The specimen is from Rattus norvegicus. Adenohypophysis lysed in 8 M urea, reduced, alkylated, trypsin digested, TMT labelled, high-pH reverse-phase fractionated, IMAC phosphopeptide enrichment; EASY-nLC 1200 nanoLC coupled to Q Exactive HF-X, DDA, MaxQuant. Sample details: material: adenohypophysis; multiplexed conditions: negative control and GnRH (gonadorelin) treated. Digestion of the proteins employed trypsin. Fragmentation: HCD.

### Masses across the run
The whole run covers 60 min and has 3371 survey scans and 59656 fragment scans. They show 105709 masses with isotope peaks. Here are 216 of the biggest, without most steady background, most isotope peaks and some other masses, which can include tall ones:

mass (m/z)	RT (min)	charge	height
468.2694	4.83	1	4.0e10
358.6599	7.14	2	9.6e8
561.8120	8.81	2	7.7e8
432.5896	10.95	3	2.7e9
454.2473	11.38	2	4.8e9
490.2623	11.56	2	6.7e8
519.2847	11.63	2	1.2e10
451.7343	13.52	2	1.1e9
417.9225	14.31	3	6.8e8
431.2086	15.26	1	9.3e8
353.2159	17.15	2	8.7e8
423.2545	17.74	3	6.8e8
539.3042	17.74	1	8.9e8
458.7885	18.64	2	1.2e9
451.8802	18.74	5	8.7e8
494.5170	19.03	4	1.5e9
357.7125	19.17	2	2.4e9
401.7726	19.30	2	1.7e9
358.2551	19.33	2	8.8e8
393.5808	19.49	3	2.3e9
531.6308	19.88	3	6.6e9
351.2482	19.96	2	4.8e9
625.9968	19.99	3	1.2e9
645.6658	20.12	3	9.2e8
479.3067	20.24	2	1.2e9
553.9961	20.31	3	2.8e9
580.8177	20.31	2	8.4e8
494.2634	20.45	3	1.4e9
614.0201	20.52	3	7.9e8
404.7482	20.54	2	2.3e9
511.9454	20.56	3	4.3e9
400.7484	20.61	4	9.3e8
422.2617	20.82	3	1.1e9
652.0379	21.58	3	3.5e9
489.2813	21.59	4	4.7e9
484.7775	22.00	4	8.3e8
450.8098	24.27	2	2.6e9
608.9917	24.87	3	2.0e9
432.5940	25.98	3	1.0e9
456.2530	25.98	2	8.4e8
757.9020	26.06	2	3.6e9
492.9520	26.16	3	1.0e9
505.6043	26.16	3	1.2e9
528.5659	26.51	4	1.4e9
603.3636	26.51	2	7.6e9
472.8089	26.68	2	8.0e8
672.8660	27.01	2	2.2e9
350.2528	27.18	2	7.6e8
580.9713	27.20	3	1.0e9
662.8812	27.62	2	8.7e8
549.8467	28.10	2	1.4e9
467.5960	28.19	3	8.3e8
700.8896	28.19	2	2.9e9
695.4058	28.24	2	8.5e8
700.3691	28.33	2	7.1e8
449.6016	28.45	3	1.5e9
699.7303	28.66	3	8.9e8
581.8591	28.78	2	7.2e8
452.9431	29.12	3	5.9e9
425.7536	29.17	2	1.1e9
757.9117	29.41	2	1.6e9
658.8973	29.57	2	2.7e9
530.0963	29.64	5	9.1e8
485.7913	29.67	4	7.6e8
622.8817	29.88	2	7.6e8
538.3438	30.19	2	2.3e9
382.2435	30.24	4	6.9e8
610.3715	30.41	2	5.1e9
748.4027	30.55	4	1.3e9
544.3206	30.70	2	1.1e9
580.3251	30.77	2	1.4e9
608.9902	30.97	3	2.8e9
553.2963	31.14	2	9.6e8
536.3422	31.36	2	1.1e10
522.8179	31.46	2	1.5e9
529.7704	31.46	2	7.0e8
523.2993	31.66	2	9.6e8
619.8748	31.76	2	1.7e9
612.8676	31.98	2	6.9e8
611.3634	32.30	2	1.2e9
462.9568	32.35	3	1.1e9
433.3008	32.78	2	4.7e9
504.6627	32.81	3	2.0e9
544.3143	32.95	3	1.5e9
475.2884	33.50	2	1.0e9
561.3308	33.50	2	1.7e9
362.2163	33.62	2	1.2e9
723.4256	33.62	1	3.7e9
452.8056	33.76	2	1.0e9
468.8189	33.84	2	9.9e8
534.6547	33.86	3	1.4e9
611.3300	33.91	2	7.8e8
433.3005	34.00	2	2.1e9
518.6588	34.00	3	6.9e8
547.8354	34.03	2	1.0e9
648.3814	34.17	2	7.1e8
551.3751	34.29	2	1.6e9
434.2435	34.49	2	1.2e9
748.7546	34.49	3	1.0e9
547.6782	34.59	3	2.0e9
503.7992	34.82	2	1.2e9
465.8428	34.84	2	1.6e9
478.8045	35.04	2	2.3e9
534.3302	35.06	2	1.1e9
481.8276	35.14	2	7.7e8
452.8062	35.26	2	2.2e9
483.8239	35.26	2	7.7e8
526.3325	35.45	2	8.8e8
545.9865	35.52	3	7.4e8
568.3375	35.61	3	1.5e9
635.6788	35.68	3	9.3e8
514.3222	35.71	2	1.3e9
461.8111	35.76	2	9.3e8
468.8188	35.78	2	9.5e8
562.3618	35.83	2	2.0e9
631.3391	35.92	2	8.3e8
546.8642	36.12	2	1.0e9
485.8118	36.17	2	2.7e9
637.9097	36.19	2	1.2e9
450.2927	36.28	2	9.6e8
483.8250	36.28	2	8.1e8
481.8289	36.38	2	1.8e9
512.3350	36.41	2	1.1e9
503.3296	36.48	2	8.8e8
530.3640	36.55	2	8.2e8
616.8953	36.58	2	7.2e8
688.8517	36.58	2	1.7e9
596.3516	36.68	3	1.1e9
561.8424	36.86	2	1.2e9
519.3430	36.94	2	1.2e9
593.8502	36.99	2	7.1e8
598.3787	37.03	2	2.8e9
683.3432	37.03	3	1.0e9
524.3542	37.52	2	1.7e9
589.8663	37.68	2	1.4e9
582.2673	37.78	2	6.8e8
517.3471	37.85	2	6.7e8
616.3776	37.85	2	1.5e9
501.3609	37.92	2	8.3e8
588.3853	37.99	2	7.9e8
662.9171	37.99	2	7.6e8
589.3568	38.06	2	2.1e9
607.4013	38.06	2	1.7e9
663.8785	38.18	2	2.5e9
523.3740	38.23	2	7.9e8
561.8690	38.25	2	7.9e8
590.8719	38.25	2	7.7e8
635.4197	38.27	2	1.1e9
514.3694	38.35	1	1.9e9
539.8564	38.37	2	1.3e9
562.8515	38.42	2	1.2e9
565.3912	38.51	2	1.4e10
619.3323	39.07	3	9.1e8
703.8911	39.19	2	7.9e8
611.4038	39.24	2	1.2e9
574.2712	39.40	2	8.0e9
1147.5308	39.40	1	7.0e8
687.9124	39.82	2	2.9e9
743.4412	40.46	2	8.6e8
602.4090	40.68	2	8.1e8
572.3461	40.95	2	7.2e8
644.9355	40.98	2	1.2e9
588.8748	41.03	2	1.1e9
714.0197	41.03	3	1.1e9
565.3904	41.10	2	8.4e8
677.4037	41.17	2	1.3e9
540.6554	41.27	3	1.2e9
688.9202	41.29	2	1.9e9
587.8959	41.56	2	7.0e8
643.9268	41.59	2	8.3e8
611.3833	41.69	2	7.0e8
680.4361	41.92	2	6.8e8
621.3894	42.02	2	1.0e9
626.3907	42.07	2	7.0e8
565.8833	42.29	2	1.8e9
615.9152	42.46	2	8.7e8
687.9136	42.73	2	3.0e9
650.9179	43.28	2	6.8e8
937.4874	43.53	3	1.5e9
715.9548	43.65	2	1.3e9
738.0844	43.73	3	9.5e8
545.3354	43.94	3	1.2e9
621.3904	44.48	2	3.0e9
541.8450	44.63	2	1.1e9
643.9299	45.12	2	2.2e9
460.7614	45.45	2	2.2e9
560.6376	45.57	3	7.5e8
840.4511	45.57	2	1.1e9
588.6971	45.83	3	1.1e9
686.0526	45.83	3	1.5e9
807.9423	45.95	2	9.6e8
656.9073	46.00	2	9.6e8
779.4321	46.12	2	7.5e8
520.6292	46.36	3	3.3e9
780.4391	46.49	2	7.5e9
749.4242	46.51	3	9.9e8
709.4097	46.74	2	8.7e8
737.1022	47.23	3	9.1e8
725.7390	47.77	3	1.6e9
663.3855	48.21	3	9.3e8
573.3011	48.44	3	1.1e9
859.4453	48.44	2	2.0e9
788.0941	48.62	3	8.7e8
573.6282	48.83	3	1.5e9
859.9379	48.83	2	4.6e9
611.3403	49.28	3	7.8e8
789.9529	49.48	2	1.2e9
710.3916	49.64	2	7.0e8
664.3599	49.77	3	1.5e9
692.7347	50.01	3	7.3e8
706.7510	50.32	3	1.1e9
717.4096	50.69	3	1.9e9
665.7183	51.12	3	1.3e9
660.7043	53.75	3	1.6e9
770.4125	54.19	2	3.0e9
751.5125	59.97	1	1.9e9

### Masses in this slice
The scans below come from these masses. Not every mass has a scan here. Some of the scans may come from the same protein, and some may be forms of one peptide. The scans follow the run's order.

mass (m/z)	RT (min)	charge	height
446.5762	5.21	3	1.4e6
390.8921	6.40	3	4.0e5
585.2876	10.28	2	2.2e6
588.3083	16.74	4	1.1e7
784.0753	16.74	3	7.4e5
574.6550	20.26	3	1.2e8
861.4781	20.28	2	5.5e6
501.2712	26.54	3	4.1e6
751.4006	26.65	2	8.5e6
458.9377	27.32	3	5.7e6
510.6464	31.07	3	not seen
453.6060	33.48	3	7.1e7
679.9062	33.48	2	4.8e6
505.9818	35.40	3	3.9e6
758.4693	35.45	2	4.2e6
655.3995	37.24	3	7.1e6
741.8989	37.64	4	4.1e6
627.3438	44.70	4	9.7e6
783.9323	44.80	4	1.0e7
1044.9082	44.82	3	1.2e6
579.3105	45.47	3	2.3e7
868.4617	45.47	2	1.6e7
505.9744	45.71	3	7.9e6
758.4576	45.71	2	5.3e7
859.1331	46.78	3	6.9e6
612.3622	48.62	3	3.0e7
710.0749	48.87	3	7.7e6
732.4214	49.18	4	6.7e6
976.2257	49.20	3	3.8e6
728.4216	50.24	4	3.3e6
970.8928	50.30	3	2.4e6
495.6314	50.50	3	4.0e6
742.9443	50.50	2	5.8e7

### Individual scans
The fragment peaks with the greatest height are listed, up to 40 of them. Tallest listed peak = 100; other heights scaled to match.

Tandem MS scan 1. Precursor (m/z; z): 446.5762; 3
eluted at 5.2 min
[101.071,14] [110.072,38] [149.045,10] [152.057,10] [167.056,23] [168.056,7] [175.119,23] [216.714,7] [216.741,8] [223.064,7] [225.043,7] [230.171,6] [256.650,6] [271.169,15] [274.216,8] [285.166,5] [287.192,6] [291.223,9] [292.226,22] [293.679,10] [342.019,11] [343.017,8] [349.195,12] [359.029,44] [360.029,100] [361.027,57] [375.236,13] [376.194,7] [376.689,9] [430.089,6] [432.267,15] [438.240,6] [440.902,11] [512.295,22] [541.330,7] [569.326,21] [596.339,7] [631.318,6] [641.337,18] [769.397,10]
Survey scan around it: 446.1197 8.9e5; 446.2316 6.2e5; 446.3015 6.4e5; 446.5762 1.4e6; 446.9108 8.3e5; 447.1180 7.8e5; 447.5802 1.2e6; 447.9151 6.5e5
First choice: (+229.16)-TTHQEHSIR (99%)
Marked peaks: 101.071 (imm Q); 110.072 (imm H); 175.119 (y1); 230.171 (intact tag); 256.650 (y4^2); 285.166 (b3^2); 349.195 (b4^2); 375.236 (y3); 376.194 (y6-H2O^2); 376.689 (y6-NH3^2); 432.267 (b2); 440.902 (precursor-NH3^3); 512.295 (y4); 541.330 (a3); 569.326 (b3); 641.337 (y5); 769.397 (y6)

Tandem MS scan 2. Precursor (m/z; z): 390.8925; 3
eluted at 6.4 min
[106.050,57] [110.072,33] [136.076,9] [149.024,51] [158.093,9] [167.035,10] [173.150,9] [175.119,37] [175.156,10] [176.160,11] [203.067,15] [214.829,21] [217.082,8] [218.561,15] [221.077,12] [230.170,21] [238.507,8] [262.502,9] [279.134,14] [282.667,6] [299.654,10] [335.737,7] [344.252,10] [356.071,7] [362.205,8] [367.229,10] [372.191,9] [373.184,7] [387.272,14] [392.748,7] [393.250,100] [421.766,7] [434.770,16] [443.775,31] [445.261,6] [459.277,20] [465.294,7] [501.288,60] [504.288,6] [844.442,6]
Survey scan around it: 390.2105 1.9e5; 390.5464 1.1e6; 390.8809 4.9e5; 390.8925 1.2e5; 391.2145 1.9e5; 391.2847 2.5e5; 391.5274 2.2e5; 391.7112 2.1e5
First choice: unassigned

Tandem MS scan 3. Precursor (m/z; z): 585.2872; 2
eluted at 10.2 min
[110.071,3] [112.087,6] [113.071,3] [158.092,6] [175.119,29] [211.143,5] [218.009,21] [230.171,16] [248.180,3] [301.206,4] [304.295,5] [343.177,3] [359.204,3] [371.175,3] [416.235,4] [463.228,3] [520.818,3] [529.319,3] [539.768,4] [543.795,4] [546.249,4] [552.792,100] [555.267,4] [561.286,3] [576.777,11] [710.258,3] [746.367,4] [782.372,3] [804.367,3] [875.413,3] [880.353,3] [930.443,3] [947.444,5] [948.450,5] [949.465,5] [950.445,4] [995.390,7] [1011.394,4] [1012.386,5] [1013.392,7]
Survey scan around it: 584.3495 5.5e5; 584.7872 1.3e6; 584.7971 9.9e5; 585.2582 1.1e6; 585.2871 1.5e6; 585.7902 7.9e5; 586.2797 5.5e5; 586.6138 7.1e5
First choice: no confident match

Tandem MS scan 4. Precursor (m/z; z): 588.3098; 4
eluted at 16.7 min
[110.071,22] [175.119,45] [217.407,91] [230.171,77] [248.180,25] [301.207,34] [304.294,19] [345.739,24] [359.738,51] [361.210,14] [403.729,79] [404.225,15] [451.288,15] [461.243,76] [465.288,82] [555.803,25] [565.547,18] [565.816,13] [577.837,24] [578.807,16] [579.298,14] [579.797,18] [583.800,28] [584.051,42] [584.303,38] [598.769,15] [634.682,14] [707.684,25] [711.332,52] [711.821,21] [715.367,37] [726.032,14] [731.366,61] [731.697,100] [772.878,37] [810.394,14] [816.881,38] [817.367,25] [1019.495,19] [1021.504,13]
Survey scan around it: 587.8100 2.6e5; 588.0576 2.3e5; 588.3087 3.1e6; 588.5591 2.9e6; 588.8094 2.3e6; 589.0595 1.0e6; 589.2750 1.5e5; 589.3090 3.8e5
First choice: (+229.16)-MK(+229.16)PNPQC(+57.02)DDK(+229.16)NC(+57.02)R (99%)
Marked peaks: 175.119 (y1); 230.171 (intact tag); 359.738 (b2^2); 361.210 (b1); 403.729 (y4^2); 461.243 (y5^2); 465.288 (b4^2); 577.837 (b6^2); 583.800 (precursor-H2O^4); 584.051 (precursor-NH3^4); 584.303 (precursor-NH3^4 M+1); 598.769 (y7^2); 634.682 (b10^3); 711.332 (y9^2); 715.367 (b8^2); 726.032 (b12^3); 772.878 (b9^2); 816.881 (y11^2); 1019.495 (y6-NH3)

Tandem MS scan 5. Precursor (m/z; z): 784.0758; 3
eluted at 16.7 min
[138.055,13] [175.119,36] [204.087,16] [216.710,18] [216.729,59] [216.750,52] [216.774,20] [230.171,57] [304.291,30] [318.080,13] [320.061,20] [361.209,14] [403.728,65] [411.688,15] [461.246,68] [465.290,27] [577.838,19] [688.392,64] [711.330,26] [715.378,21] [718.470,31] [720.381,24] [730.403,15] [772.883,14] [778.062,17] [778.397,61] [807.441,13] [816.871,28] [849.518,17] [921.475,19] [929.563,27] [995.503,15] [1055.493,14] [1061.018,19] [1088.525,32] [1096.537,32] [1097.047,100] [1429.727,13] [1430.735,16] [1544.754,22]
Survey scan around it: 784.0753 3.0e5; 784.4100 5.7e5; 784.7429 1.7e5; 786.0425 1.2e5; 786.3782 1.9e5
The same neutral mass as scan 4, in a different charge state and at about the same time. The peaks in common include that scan's b6^2, b8^2, b9^2, y1, y4^2, y5^2, y9^2 and y11^2.
First choice: (+229.16)-MK(+229.16)PNPQC(+57.02)DDK(+229.16)NC(+57.02)R (99%)
Marked peaks: 175.119 (y1); 230.171 (intact tag); 361.209 (b1); 403.728 (y4^2); 461.246 (y5^2); 465.290 (b4^2); 577.838 (b6^2); 711.330 (y9^2); 715.378 (b8^2); 718.470 (b2); 772.883 (b9^2); 778.062 (precursor-H2O^3); 778.397 (precursor-NH3^3); 816.871 (y11^2); 921.475 (y5); 929.563 (b4); 995.503 (y12^2); 1429.727 (b8); 1430.735 (b8 M+1); 1544.754 (b9)

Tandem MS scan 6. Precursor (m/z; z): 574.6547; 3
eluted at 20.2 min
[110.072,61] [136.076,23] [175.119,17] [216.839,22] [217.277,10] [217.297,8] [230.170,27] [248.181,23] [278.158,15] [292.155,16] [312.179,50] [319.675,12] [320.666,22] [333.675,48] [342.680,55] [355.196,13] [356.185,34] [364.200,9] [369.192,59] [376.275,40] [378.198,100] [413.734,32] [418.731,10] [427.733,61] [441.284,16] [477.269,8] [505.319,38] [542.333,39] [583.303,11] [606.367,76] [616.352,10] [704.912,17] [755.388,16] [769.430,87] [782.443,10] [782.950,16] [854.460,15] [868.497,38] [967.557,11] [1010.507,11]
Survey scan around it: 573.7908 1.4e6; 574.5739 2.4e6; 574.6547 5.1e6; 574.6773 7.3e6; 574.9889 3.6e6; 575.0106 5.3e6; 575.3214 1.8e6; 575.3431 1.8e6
First choice: (+229.16)-ESHTAVVYTEK(+229.16) (99%)
Marked peaks: 110.072 (imm H); 136.076 (imm Y); 230.170 (intact tag); 292.155 (b3^2); 333.675 (b4-H2O^2); 342.680 (b4^2); 369.192 (b5-H2O^2); 376.275 (y1); 378.198 (b5^2); 418.731 (b6-H2O^2); 427.733 (b6^2); 477.269 (b7^2); 505.319 (y2); 583.303 (b3); 606.367 (y3); 755.388 (b5); 769.430 (y4); 854.460 (b6); 868.497 (y5); 967.557 (y6)

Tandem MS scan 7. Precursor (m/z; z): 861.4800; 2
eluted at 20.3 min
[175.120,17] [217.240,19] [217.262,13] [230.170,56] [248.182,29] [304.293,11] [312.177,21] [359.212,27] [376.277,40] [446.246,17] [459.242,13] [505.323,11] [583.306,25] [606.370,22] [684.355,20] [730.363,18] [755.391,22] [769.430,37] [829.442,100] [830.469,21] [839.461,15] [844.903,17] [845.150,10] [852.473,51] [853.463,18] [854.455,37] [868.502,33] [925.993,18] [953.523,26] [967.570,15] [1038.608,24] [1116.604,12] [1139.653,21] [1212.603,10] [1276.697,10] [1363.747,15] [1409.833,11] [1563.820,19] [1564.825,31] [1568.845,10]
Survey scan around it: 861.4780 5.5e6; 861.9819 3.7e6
Same neutral mass as scan 6, in a different charge state and at about the same time. Recurring here: scan 6's b5, b6, y1, y2, y3, y4, y5 and y6.
First choice: (+229.16)-ESHTAVVYTEK(+229.16) (99%)
Marked peaks: 230.170 (intact tag); 359.212 (b1); 376.277 (y1); 446.246 (b2); 505.323 (y2); 583.306 (b3); 606.370 (y3); 684.355 (b4); 755.391 (b5); 769.430 (y4); 852.473 (precursor-H2O^2); 854.455 (b6); 868.502 (y5); 953.523 (b7); 967.570 (y6); 1038.608 (y7); 1139.653 (y8); 1363.747 (y10)

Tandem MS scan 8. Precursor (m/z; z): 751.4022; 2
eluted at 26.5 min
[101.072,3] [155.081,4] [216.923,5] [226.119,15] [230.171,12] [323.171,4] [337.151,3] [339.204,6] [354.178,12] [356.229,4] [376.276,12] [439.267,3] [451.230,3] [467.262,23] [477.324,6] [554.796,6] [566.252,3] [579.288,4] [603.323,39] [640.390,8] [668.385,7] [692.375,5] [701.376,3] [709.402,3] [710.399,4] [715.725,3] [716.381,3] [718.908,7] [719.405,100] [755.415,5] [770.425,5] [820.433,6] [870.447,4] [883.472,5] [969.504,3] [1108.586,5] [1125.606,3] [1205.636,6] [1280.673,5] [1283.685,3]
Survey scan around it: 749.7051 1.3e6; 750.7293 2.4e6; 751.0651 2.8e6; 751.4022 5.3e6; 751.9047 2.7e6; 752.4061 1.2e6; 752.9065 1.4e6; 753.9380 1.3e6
First choice: (+229.16)-M(+15.99)GVVSDYEK(+229.16) (99%)
Marked peaks: 230.171 (intact tag); 376.276 (y1); 554.796 (y8-NH3^2); 668.385 (y3); 701.376 (b5-H2O); 719.405 (b5); 770.425 (b6-CH4SO); 870.447 (y5); 969.504 (y6); 1108.586 (y8-NH3); 1125.606 (y8)

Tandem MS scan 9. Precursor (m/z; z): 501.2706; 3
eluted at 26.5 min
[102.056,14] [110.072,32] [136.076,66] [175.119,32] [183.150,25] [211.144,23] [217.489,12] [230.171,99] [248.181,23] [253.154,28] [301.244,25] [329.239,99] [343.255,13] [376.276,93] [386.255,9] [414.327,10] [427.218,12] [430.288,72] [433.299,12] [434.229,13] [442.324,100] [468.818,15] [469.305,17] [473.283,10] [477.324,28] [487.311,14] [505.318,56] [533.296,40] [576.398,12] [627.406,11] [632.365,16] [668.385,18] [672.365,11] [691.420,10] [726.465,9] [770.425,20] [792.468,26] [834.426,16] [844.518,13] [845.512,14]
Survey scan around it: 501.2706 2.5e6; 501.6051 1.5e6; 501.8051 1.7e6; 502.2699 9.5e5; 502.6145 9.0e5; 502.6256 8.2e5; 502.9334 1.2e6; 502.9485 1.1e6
First choice: (+229.16)-M(+15.99)GVVSDYEK(+229.16) (99%)
Marked peaks: 102.056 (imm E); 136.076 (imm Y); 230.171 (intact tag); 376.276 (y1); 427.218 (y5-NH3^2); 434.229 (b2); 487.311 (y2-H2O); 505.318 (y2); 533.296 (b3); 632.365 (b4); 668.385 (y3); 770.425 (b6-CH4SO); 834.426 (b6)

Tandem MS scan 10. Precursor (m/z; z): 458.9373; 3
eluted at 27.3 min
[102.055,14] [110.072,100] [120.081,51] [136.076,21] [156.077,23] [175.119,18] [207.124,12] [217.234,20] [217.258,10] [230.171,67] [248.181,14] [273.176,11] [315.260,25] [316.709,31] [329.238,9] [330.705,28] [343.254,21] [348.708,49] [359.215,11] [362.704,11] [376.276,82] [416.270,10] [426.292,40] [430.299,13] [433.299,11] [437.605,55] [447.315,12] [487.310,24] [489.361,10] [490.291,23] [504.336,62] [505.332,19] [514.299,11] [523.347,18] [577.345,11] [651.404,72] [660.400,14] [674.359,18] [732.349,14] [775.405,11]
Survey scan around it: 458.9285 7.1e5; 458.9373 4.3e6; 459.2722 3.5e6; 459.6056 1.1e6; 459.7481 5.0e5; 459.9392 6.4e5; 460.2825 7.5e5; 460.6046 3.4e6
First choice: (+229.16)-IM(+15.99)PHFQK(+229.16) (99%)
Marked peaks: 110.072 (imm H); 120.081 (imm F); 230.171 (intact tag); 315.260 (a1); 343.254 (b1); 362.704 (b4^2); 376.276 (y1); 426.292 (b2-CH4SO); 437.605 (precursor-CH4SO^3); 487.310 (y2-NH3); 490.291 (b2); 504.336 (y2); 523.347 (b3-CH4SO); 651.404 (y3); 660.400 (b4-CH4SO)

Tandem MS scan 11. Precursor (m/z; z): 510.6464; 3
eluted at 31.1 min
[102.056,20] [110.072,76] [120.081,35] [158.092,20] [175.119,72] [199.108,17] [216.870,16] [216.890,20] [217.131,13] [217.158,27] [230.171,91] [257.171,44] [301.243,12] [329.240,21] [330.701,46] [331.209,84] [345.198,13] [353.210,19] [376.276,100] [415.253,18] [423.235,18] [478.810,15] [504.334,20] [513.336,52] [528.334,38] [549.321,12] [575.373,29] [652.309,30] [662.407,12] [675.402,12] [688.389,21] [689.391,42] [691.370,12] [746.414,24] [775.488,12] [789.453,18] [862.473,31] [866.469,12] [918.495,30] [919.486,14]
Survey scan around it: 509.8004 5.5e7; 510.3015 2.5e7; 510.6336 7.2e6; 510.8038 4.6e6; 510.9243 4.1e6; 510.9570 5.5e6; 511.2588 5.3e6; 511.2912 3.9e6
First choice: (+229.16)-VGYILHQNK(+229.16) (95%)
Marked peaks: 110.072 (imm H); 230.171 (intact tag); 301.243 (a1); 329.240 (b1); 376.276 (y1); 549.321 (b3); 662.407 (b4); 775.488 (b5)

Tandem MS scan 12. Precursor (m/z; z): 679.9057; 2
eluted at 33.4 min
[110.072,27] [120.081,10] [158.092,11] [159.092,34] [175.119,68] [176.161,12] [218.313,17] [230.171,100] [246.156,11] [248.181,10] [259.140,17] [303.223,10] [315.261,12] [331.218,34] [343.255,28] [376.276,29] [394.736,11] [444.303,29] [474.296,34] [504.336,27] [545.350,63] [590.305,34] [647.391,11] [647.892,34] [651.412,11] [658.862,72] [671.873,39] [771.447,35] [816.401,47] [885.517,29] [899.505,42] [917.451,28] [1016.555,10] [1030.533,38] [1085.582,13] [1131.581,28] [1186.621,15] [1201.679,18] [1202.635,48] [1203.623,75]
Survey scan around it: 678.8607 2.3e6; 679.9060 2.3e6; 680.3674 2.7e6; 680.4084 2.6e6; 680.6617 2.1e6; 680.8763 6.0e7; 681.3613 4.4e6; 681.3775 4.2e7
Compared with scan 10, the neutral mass is about 15.99 Da lighter. Shared peaks include scan 10's b1, y1 and y2. Shifted by that mass: scan 10's b2 to 474.296.
First choice: (+229.16)-IMPHFQK(+229.16) (99%)
Marked peaks: 110.072 (imm H); 120.081 (imm F); 230.171 (intact tag); 315.261 (a1); 343.255 (b1); 376.276 (y1); 394.736 (y4^2); 474.296 (b2); 504.336 (y2); 885.517 (y5); 1016.555 (y6)

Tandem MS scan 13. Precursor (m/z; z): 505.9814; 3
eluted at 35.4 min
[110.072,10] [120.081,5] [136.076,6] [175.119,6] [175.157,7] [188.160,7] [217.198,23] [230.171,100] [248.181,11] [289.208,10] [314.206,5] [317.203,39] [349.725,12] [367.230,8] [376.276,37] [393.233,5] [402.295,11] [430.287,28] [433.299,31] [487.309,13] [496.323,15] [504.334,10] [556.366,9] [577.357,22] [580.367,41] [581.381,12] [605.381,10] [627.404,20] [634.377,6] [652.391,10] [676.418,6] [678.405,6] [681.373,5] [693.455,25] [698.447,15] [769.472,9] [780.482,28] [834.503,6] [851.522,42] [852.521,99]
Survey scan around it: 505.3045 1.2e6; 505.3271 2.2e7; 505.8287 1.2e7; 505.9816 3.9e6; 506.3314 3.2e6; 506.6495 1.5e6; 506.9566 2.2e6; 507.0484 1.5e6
First choice: (+229.16)-AALAAAAAATQK(+229.16) (99%)
Marked peaks: 230.171 (intact tag); 376.276 (y1); 487.309 (y2-NH3); 504.334 (y2); 556.366 (b4); 605.381 (y3); 627.404 (b5); 676.418 (y4); 769.472 (b7)

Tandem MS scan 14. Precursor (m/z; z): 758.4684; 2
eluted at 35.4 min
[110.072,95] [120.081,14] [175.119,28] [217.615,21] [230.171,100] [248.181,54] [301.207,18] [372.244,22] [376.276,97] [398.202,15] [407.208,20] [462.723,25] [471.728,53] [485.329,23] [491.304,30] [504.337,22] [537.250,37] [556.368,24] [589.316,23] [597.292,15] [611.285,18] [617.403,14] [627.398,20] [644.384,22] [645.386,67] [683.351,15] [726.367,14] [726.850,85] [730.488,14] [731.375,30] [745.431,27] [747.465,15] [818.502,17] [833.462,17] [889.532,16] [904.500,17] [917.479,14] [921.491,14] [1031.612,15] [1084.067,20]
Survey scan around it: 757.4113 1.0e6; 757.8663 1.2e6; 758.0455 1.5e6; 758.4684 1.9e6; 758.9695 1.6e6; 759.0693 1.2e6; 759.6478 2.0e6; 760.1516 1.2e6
The same neutral mass as scan 13, at another charge and at about the same time. The peaks in common include scan 13's b4, b5, y1 and y2.
First choice: (+229.16)-AALAAAAAATQK(+229.16) (99%)
Marked peaks: 230.171 (intact tag); 301.207 (b1); 372.244 (b2); 376.276 (y1); 485.329 (b3); 504.337 (y2); 556.368 (b4); 627.398 (b5); 747.465 (y5); 818.502 (y6); 889.532 (y7); 1031.612 (y9)

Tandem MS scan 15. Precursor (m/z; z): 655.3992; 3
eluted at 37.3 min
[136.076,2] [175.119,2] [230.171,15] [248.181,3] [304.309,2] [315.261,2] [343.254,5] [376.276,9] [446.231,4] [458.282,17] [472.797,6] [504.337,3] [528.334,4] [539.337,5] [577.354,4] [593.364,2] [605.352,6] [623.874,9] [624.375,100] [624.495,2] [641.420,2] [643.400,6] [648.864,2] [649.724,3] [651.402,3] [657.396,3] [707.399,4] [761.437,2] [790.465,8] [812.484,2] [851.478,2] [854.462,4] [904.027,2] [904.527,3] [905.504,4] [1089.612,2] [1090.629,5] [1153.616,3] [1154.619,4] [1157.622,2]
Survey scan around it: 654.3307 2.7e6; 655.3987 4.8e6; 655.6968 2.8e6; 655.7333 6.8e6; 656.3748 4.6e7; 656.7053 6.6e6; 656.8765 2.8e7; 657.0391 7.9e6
First choice: (+229.16)-K(+229.16)LEDLQQFQK(+229.16) (90%)
Marked peaks: 230.171 (intact tag); 376.276 (y1); 472.797 (b4^2); 504.337 (y2); 593.364 (b6^2); 649.724 (precursor-NH3^3); 651.402 (y3); 657.396 (b7^2)

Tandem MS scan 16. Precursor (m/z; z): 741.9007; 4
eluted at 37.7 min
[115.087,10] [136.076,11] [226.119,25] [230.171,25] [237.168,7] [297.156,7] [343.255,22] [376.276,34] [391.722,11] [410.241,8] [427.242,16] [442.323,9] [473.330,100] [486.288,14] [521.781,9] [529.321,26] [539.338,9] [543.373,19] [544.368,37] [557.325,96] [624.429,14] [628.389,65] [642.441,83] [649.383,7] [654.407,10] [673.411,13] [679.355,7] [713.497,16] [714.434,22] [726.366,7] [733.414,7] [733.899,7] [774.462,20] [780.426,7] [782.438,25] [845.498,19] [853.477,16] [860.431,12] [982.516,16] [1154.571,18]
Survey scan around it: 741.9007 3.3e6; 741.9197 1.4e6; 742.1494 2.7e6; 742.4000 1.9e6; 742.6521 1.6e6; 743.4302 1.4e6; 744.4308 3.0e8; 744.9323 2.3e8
First choice: unknown

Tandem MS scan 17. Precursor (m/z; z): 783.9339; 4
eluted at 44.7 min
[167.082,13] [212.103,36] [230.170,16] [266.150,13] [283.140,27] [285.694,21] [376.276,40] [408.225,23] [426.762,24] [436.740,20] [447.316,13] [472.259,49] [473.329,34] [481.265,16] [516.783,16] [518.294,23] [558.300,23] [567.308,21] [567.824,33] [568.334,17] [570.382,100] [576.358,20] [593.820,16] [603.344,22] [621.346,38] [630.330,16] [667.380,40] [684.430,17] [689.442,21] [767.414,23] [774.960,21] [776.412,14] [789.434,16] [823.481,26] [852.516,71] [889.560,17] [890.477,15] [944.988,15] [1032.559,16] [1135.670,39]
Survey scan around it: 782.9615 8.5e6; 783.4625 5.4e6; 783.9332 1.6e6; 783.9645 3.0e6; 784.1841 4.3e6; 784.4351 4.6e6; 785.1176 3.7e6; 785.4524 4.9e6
First choice: (+229.16)-YDIPATAATATSPTPNPVPSVPANPPK(+229.16) (90%)
Marked peaks: 212.103 (int. PN); 230.170 (intact tag); 283.140 (int. PAN); 285.694 (y3^2); 376.276 (y1); 408.225 (int. PNPV); 426.762 (y6^2); 473.329 (y2); 568.334 (y9^2); 570.382 (y3); 621.346 (b3); 684.430 (y4); 789.434 (b5); 852.516 (y6); 890.477 (b6); 1032.559 (b8); 1135.670 (y9)

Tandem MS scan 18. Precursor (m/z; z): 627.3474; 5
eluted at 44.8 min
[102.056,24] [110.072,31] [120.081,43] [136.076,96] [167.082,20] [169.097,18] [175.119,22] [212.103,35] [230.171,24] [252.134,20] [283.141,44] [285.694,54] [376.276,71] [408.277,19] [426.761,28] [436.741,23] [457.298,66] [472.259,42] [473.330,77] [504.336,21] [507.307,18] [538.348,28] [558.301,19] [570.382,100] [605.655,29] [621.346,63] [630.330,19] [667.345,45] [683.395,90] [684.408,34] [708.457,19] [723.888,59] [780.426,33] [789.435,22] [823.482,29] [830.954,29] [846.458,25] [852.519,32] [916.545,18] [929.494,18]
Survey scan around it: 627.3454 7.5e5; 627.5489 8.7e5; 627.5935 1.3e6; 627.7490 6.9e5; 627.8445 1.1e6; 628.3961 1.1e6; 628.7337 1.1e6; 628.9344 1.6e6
Same neutral mass as scan 17, at another charge and at about the same time. The peaks in common include that scan's b3, b5, y1, y2, y3, y3^2, y6 and y6^2.
First choice: (+229.16)-YDIPATAATATSPTPNPVPSVPANPPK(+229.16) (60%)
Marked peaks: 136.076 (imm Y); 230.171 (intact tag); 283.141 (int. PAN); 285.694 (y3^2); 376.276 (y1); 426.761 (y6^2); 473.330 (y2); 570.382 (y3); 621.346 (b3); 789.435 (b5); 852.519 (y6)
Likely also present: (+229.16)-NLPEYTLLC(+57.02)QEHAAVLLHR, charge 4, m/z 627.34; its peaks: 175.119 (y1); 457.298 (b2); 538.348 (y4); 683.395 (b4); 708.457 (y6); 846.458 (b5); 916.545 (y8)

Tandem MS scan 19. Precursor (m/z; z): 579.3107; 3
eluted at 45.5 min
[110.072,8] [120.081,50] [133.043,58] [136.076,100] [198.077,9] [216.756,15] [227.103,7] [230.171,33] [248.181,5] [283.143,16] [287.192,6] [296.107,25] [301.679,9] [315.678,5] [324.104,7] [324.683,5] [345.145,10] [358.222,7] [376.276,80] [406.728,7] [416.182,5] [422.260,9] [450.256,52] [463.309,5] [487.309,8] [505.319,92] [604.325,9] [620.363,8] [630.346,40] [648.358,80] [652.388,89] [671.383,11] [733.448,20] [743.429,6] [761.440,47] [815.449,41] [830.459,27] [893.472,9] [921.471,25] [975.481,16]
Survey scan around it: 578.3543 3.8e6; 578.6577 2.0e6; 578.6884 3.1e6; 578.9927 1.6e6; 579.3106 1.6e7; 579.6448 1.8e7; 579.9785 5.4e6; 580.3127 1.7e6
First choice: (+229.16)-GYPTIC(+57.02)YFEK(+229.16) (99%)
Marked peaks: 120.081 (imm F); 133.043 (imm C(cam)); 136.076 (imm Y); 230.171 (intact tag); 287.192 (b1); 296.107 (int. C(+57.02)Y-CO); 324.104 (int. C(+57.02)Y); 376.276 (y1); 422.260 (a2); 450.256 (b2); 487.309 (y2-H2O); 505.319 (y2); 620.363 (a4); 630.346 (b4-H2O); 648.358 (b4); 652.388 (y3); 733.448 (a5); 743.429 (b5-H2O); 761.440 (b5); 815.449 (y4); 893.472 (a6); 921.471 (b6); 975.481 (y5)

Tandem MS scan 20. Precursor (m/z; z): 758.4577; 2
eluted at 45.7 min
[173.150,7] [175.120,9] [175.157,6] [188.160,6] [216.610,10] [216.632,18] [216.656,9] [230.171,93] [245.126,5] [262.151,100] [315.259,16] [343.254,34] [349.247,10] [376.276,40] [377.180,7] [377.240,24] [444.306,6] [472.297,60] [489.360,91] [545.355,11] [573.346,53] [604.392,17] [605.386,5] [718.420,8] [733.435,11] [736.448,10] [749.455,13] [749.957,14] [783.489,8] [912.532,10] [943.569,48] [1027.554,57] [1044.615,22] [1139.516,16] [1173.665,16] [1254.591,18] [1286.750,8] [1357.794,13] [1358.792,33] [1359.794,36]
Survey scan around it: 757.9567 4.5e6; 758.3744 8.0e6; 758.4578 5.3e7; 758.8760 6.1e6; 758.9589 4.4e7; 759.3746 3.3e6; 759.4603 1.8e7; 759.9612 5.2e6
First choice: (+229.16)-LETPLEDIK(+229.16) (99%)
Marked peaks: 230.171 (intact tag); 315.259 (a1); 343.254 (b1); 376.276 (y1); 444.306 (a2); 472.297 (b2); 489.360 (y2); 545.355 (a3); 573.346 (b3); 604.392 (y3); 733.435 (y4); 749.455 (precursor-H2O^2); 749.957 (precursor-H2O^2 M+1); 783.489 (b5); 912.532 (b6); 943.569 (y6); 1027.554 (b7); 1044.615 (y7); 1173.665 (y8)

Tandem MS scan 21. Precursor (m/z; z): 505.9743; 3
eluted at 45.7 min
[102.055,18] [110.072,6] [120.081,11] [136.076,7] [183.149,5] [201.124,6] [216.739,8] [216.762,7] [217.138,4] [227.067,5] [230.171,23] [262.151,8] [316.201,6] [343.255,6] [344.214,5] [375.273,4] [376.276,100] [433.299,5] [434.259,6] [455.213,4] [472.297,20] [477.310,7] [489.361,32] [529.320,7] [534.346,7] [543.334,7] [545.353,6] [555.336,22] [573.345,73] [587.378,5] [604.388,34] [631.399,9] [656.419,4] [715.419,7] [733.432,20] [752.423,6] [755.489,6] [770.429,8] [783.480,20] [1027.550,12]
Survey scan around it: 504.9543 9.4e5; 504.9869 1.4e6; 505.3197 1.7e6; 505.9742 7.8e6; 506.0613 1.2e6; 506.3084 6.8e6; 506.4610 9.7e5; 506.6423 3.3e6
Same neutral mass as scan 20, in a different charge state and at about the same time. Recurring here: scan 20's b2, b3, b5, b7, y1, y2, y3 and y4.
First choice: (+229.16)-LETPLEDIK(+229.16) (99%)
Marked peaks: 102.055 (imm E); 230.171 (intact tag); 343.255 (b1); 376.276 (y1); 455.213 (int. PLED); 472.297 (b2); 489.361 (y2); 545.353 (a3); 555.336 (b3-H2O); 573.345 (b3); 604.388 (y3); 715.419 (y4-H2O); 733.432 (y4); 755.489 (a5); 783.480 (b5); 1027.550 (b7)

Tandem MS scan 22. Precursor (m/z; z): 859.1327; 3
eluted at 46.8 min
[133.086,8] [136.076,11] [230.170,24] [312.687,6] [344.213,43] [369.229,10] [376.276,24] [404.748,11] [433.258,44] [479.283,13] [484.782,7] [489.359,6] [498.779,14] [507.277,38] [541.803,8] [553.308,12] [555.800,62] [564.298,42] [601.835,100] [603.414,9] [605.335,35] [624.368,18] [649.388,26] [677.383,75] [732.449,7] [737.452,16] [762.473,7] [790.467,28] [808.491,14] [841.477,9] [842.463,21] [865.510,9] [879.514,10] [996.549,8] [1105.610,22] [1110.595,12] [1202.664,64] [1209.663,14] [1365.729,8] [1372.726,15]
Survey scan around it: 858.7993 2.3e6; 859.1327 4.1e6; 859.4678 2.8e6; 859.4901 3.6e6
First choice: (+229.16)-GHTVLAGMNVYPPEFENIK(+229.16) with an M+1 precursor (99%)
Marked peaks: 136.076 (imm Y); 230.170 (intact tag); 312.687 (b4^2); 369.229 (b5^2); 376.276 (y1); 404.748 (b6^2); 433.258 (b7^2); 489.359 (y2); 498.779 (b8^2); 553.308 (y7^2); 555.800 (b9^2); 601.835 (y8^2); 605.335 (b10^2); 624.368 (b4); 732.449 (y4); 737.452 (b5); 808.491 (b6); 865.510 (b7); 879.514 (y5); 996.549 (b8); 1105.610 (y7); 1110.595 (b9); 1202.664 (y8); 1209.663 (b10); 1365.729 (y9); 1372.726 (b11)

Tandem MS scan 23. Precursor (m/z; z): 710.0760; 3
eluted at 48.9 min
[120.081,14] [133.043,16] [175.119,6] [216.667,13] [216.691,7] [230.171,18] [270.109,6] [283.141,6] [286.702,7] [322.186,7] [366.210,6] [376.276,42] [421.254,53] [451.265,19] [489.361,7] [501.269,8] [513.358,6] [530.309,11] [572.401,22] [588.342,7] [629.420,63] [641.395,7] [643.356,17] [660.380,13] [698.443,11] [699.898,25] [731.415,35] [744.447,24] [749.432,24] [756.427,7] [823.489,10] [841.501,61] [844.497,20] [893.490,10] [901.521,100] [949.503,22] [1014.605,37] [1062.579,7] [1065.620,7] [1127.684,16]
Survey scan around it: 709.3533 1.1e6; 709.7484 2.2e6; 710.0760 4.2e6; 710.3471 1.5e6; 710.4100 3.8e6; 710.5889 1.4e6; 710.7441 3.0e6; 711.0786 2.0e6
First choice: (+229.16)-TVTEALGILC(+57.02)PNGPVK(+229.16) with an M+1 precursor (90%)
Marked peaks: 133.043 (imm C(cam)); 230.171 (intact tag); 286.702 (y3^2); 376.276 (y1); 572.401 (y3); 629.420 (y4); 660.380 (b4); 731.415 (b5); 823.489 (y6-NH3); 844.497 (b6); 901.521 (b7); 1014.605 (b8); 1127.684 (b9)

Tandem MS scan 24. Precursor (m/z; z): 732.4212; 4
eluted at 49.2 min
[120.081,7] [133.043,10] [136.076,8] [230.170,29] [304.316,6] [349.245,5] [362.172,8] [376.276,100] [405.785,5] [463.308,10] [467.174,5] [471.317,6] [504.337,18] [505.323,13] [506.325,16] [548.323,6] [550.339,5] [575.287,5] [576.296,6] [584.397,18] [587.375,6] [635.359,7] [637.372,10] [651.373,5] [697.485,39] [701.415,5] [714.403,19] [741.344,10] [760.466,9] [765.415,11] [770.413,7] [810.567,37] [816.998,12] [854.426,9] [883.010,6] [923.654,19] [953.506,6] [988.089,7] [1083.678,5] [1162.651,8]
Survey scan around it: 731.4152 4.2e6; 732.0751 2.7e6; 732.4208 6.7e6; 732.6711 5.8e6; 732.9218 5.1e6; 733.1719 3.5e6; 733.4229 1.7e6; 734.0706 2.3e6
First choice: (+229.16)-NYSM(+15.99)IVNNLLK(+229.16)PISVESSSK(+229.16) (99%)
Marked peaks: 136.076 (imm Y); 230.170 (intact tag); 376.276 (y1); 463.308 (y2); 550.339 (y3); 576.296 (b3-H2O); 637.372 (y4); 741.344 (b4); 760.466 (y10^2); 816.998 (y11^2); 854.426 (b5); 883.010 (b11^2); 953.506 (b6); 1162.651 (y9)

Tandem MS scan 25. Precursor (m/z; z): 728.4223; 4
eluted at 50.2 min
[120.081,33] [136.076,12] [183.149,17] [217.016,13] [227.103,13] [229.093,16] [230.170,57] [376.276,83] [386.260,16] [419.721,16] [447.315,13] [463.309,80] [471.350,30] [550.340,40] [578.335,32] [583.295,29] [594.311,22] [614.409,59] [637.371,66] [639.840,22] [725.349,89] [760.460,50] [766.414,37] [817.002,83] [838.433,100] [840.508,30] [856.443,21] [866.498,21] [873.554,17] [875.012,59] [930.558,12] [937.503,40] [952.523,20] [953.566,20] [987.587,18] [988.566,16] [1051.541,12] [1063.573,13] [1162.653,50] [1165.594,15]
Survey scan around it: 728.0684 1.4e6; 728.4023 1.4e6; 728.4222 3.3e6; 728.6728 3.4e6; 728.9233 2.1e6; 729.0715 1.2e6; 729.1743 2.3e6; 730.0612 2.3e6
Relative to scan 24, the neutral mass is about 16.00 Da lighter. The peaks in common include scan 24's y1, y2, y3, y4, y9, y10^2 and y11^2. Shifted by that mass, divided by the ion's charge: scan 24's b4 to 725.349, b5 to 838.433, b6 to 937.503, b11^2 to 875.012.
First choice: (+229.16)-NYSMIVNNLLK(+229.16)PISVESSSK(+229.16) (99%)
Marked peaks: 136.076 (imm Y); 229.093 (int. NN); 230.170 (intact tag); 376.276 (y1); 463.309 (y2); 471.350 (int. LK(+229.16)); 550.340 (y3); 594.311 (b3); 637.371 (y4); 725.349 (b4); 760.460 (y10^2); 766.414 (y5); 817.002 (y11^2); 838.433 (b5); 866.498 (b11-NH3^2); 875.012 (b11^2); 930.558 (y13^2); 937.503 (b6); 952.523 (y7); 987.587 (y14^2); 1051.541 (b7); 1162.653 (y9); 1165.594 (b8)

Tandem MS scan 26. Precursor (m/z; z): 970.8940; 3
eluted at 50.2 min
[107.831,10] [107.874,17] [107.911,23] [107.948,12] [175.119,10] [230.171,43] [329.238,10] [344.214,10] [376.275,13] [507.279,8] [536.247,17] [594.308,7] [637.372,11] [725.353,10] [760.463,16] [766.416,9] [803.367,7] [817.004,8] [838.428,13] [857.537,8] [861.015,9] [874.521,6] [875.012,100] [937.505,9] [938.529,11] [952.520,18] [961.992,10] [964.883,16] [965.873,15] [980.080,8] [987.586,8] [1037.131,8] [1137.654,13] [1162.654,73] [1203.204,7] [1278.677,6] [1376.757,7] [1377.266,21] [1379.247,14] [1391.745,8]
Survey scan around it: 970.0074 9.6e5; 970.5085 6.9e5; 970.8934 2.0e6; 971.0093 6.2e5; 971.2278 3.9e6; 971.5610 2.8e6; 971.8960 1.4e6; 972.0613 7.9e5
The same neutral mass as scan 25, at another charge and at about the same time. Shared peaks include scan 25's y1, y4, y5, y7, y9, y10^2, y11^2 and y14^2.
First choice: (+229.16)-NYSMIVNNLLK(+229.16)PISVESSSK(+229.16) (99%)
Marked peaks: 230.171 (intact tag); 344.214 (b1); 376.275 (y1); 507.279 (b2); 594.308 (b3); 637.372 (y4); 725.353 (b4); 760.463 (y10^2); 766.416 (y5); 817.004 (y11^2); 838.428 (b5); 875.012 (b11^2); 937.505 (b6); 952.520 (y7); 964.883 (precursor-H2O^3); 980.080 (b13^2); 987.586 (y14^2); 1037.131 (y15^2); 1137.654 (b16^2); 1162.654 (y9); 1278.677 (b9); 1391.745 (b10)

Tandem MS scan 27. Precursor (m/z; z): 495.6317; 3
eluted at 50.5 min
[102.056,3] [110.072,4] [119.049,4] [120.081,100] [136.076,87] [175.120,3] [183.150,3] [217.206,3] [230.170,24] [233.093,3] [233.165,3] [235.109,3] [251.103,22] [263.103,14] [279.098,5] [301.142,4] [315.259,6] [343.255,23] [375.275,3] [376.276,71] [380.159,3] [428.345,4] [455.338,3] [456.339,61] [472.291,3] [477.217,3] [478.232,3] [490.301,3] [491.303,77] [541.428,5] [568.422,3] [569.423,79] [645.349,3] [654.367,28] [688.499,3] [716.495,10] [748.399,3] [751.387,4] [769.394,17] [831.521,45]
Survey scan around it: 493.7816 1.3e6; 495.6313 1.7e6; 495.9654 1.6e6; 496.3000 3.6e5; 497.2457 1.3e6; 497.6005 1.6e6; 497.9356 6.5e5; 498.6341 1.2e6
First choice: (+229.16)-LLLFDYDK(+229.16) (99%)
Marked peaks: 120.081 (imm F); 136.076 (imm Y); 230.170 (intact tag); 235.109 (int. FD-CO); 251.103 (int. DY-CO); 263.103 (int. FD); 279.098 (int. DY); 315.259 (a1); 343.255 (b1); 376.276 (y1); 428.345 (a2); 456.339 (b2); 491.303 (y2); 541.428 (a3); 569.423 (b3); 654.367 (y3); 688.499 (a4); 716.495 (b4); 751.387 (y4-H2O); 769.394 (y4); 831.521 (b5)

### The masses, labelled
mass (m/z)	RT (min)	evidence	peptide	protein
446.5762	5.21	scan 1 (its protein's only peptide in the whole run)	(+229.16)-TTHQEHSIR	Rsbn1 (rests on one peptide)
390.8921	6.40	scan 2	not assigned	-
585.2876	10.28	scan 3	not assigned	-
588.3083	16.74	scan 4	(+229.16)-MK(+229.16)PNPQC(+57.02)DDK(+229.16)NC(+57.02)R	Uba5
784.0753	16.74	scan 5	(+229.16)-MK(+229.16)PNPQC(+57.02)DDK(+229.16)NC(+57.02)R	Uba5
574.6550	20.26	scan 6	(+229.16)-ESHTAVVYTEK(+229.16)	Hcfc1
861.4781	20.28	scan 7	(+229.16)-ESHTAVVYTEK(+229.16)	Hcfc1
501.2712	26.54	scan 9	(+229.16)-M(+15.99)GVVSDYEK(+229.16)	Uba5
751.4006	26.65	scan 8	(+229.16)-M(+15.99)GVVSDYEK(+229.16)	Uba5
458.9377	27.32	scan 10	(+229.16)-IM(+15.99)PHFQK(+229.16)	Pdia5
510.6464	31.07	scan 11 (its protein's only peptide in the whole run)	(+229.16)-VGYILHQNK(+229.16)	Masp2 (rests on one peptide)
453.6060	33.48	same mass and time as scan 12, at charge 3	(+229.16)-IMPHFQK(+229.16)	Pdia5
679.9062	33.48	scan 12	(+229.16)-IMPHFQK(+229.16)	Pdia5
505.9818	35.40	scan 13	(+229.16)-AALAAAAAATQK(+229.16)	Hcfc1
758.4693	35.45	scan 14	(+229.16)-AALAAAAAATQK(+229.16)	Hcfc1
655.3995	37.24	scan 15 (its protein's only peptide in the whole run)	(+229.16)-K(+229.16)LEDLQQFQK(+229.16)	Yeats2 (rests on one peptide)
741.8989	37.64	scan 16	not assigned	-
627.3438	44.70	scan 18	(+229.16)-YDIPATAATATSPTPNPVPSVPANPPK(+229.16) (uncertain)	Hcfc1, if the peptide is right
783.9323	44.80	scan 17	(+229.16)-YDIPATAATATSPTPNPVPSVPANPPK(+229.16)	Hcfc1
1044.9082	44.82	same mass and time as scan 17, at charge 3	(+229.16)-YDIPATAATATSPTPNPVPSVPANPPK(+229.16)	Hcfc1
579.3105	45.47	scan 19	(+229.16)-GYPTIC(+57.02)YFEK(+229.16)	Pdia5
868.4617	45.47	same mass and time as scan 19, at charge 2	(+229.16)-GYPTIC(+57.02)YFEK(+229.16)	Pdia5
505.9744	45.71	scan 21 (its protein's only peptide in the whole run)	(+229.16)-LETPLEDIK(+229.16)	Ifi47 (rests on one peptide)
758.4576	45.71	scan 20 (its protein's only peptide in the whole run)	(+229.16)-LETPLEDIK(+229.16)	Ifi47 (rests on one peptide)
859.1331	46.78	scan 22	(+229.16)-GHTVLAGMNVYPPEFENIK(+229.16) with an M+1 precursor	Pdia5
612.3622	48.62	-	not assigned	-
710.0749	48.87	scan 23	(+229.16)-TVTEALGILC(+57.02)PNGPVK(+229.16) with an M+1 precursor	-
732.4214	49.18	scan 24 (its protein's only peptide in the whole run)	(+229.16)-NYSM(+15.99)IVNNLLK(+229.16)PISVESSSK(+229.16)	Cacybp (rests on one peptide)
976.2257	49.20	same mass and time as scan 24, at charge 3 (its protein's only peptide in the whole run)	(+229.16)-NYSM(+15.99)IVNNLLK(+229.16)PISVESSSK(+229.16)	Cacybp (rests on one peptide)
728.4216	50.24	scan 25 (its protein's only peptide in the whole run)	(+229.16)-NYSMIVNNLLK(+229.16)PISVESSSK(+229.16)	Cacybp (rests on one peptide)
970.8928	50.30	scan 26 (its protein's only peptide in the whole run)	(+229.16)-NYSMIVNNLLK(+229.16)PISVESSSK(+229.16)	Cacybp (rests on one peptide)
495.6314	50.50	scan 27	(+229.16)-LLLFDYDK(+229.16)	Uba5
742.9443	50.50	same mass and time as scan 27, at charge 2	(+229.16)-LLLFDYDK(+229.16)	Uba5

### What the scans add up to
- Scans 4, 5, 8, 9 and 27: 3 peptides of Ubiquitin-like modifier-activating enzyme 5 (Uba5, Q5M7A4). These scans cover residues 60-68, 98-105 and 295-307 of its 403 residues.
- Scans 6, 7, 13, 14 and 17: 3 peptides of Host cell factor 1 (Hcfc1, D3ZN95). These scans cover residues 201-211, 400-426 and 547-558 of its 2034 residues. Scan 18 may belong here too.
- Scans 10, 12, 19 and 22: 3 peptides of Protein disulfide-isomerase A5 (Pdia5, Q5I0H9). These scans cover residues 186-192, 199-217 and 224-233 of its 517 residues.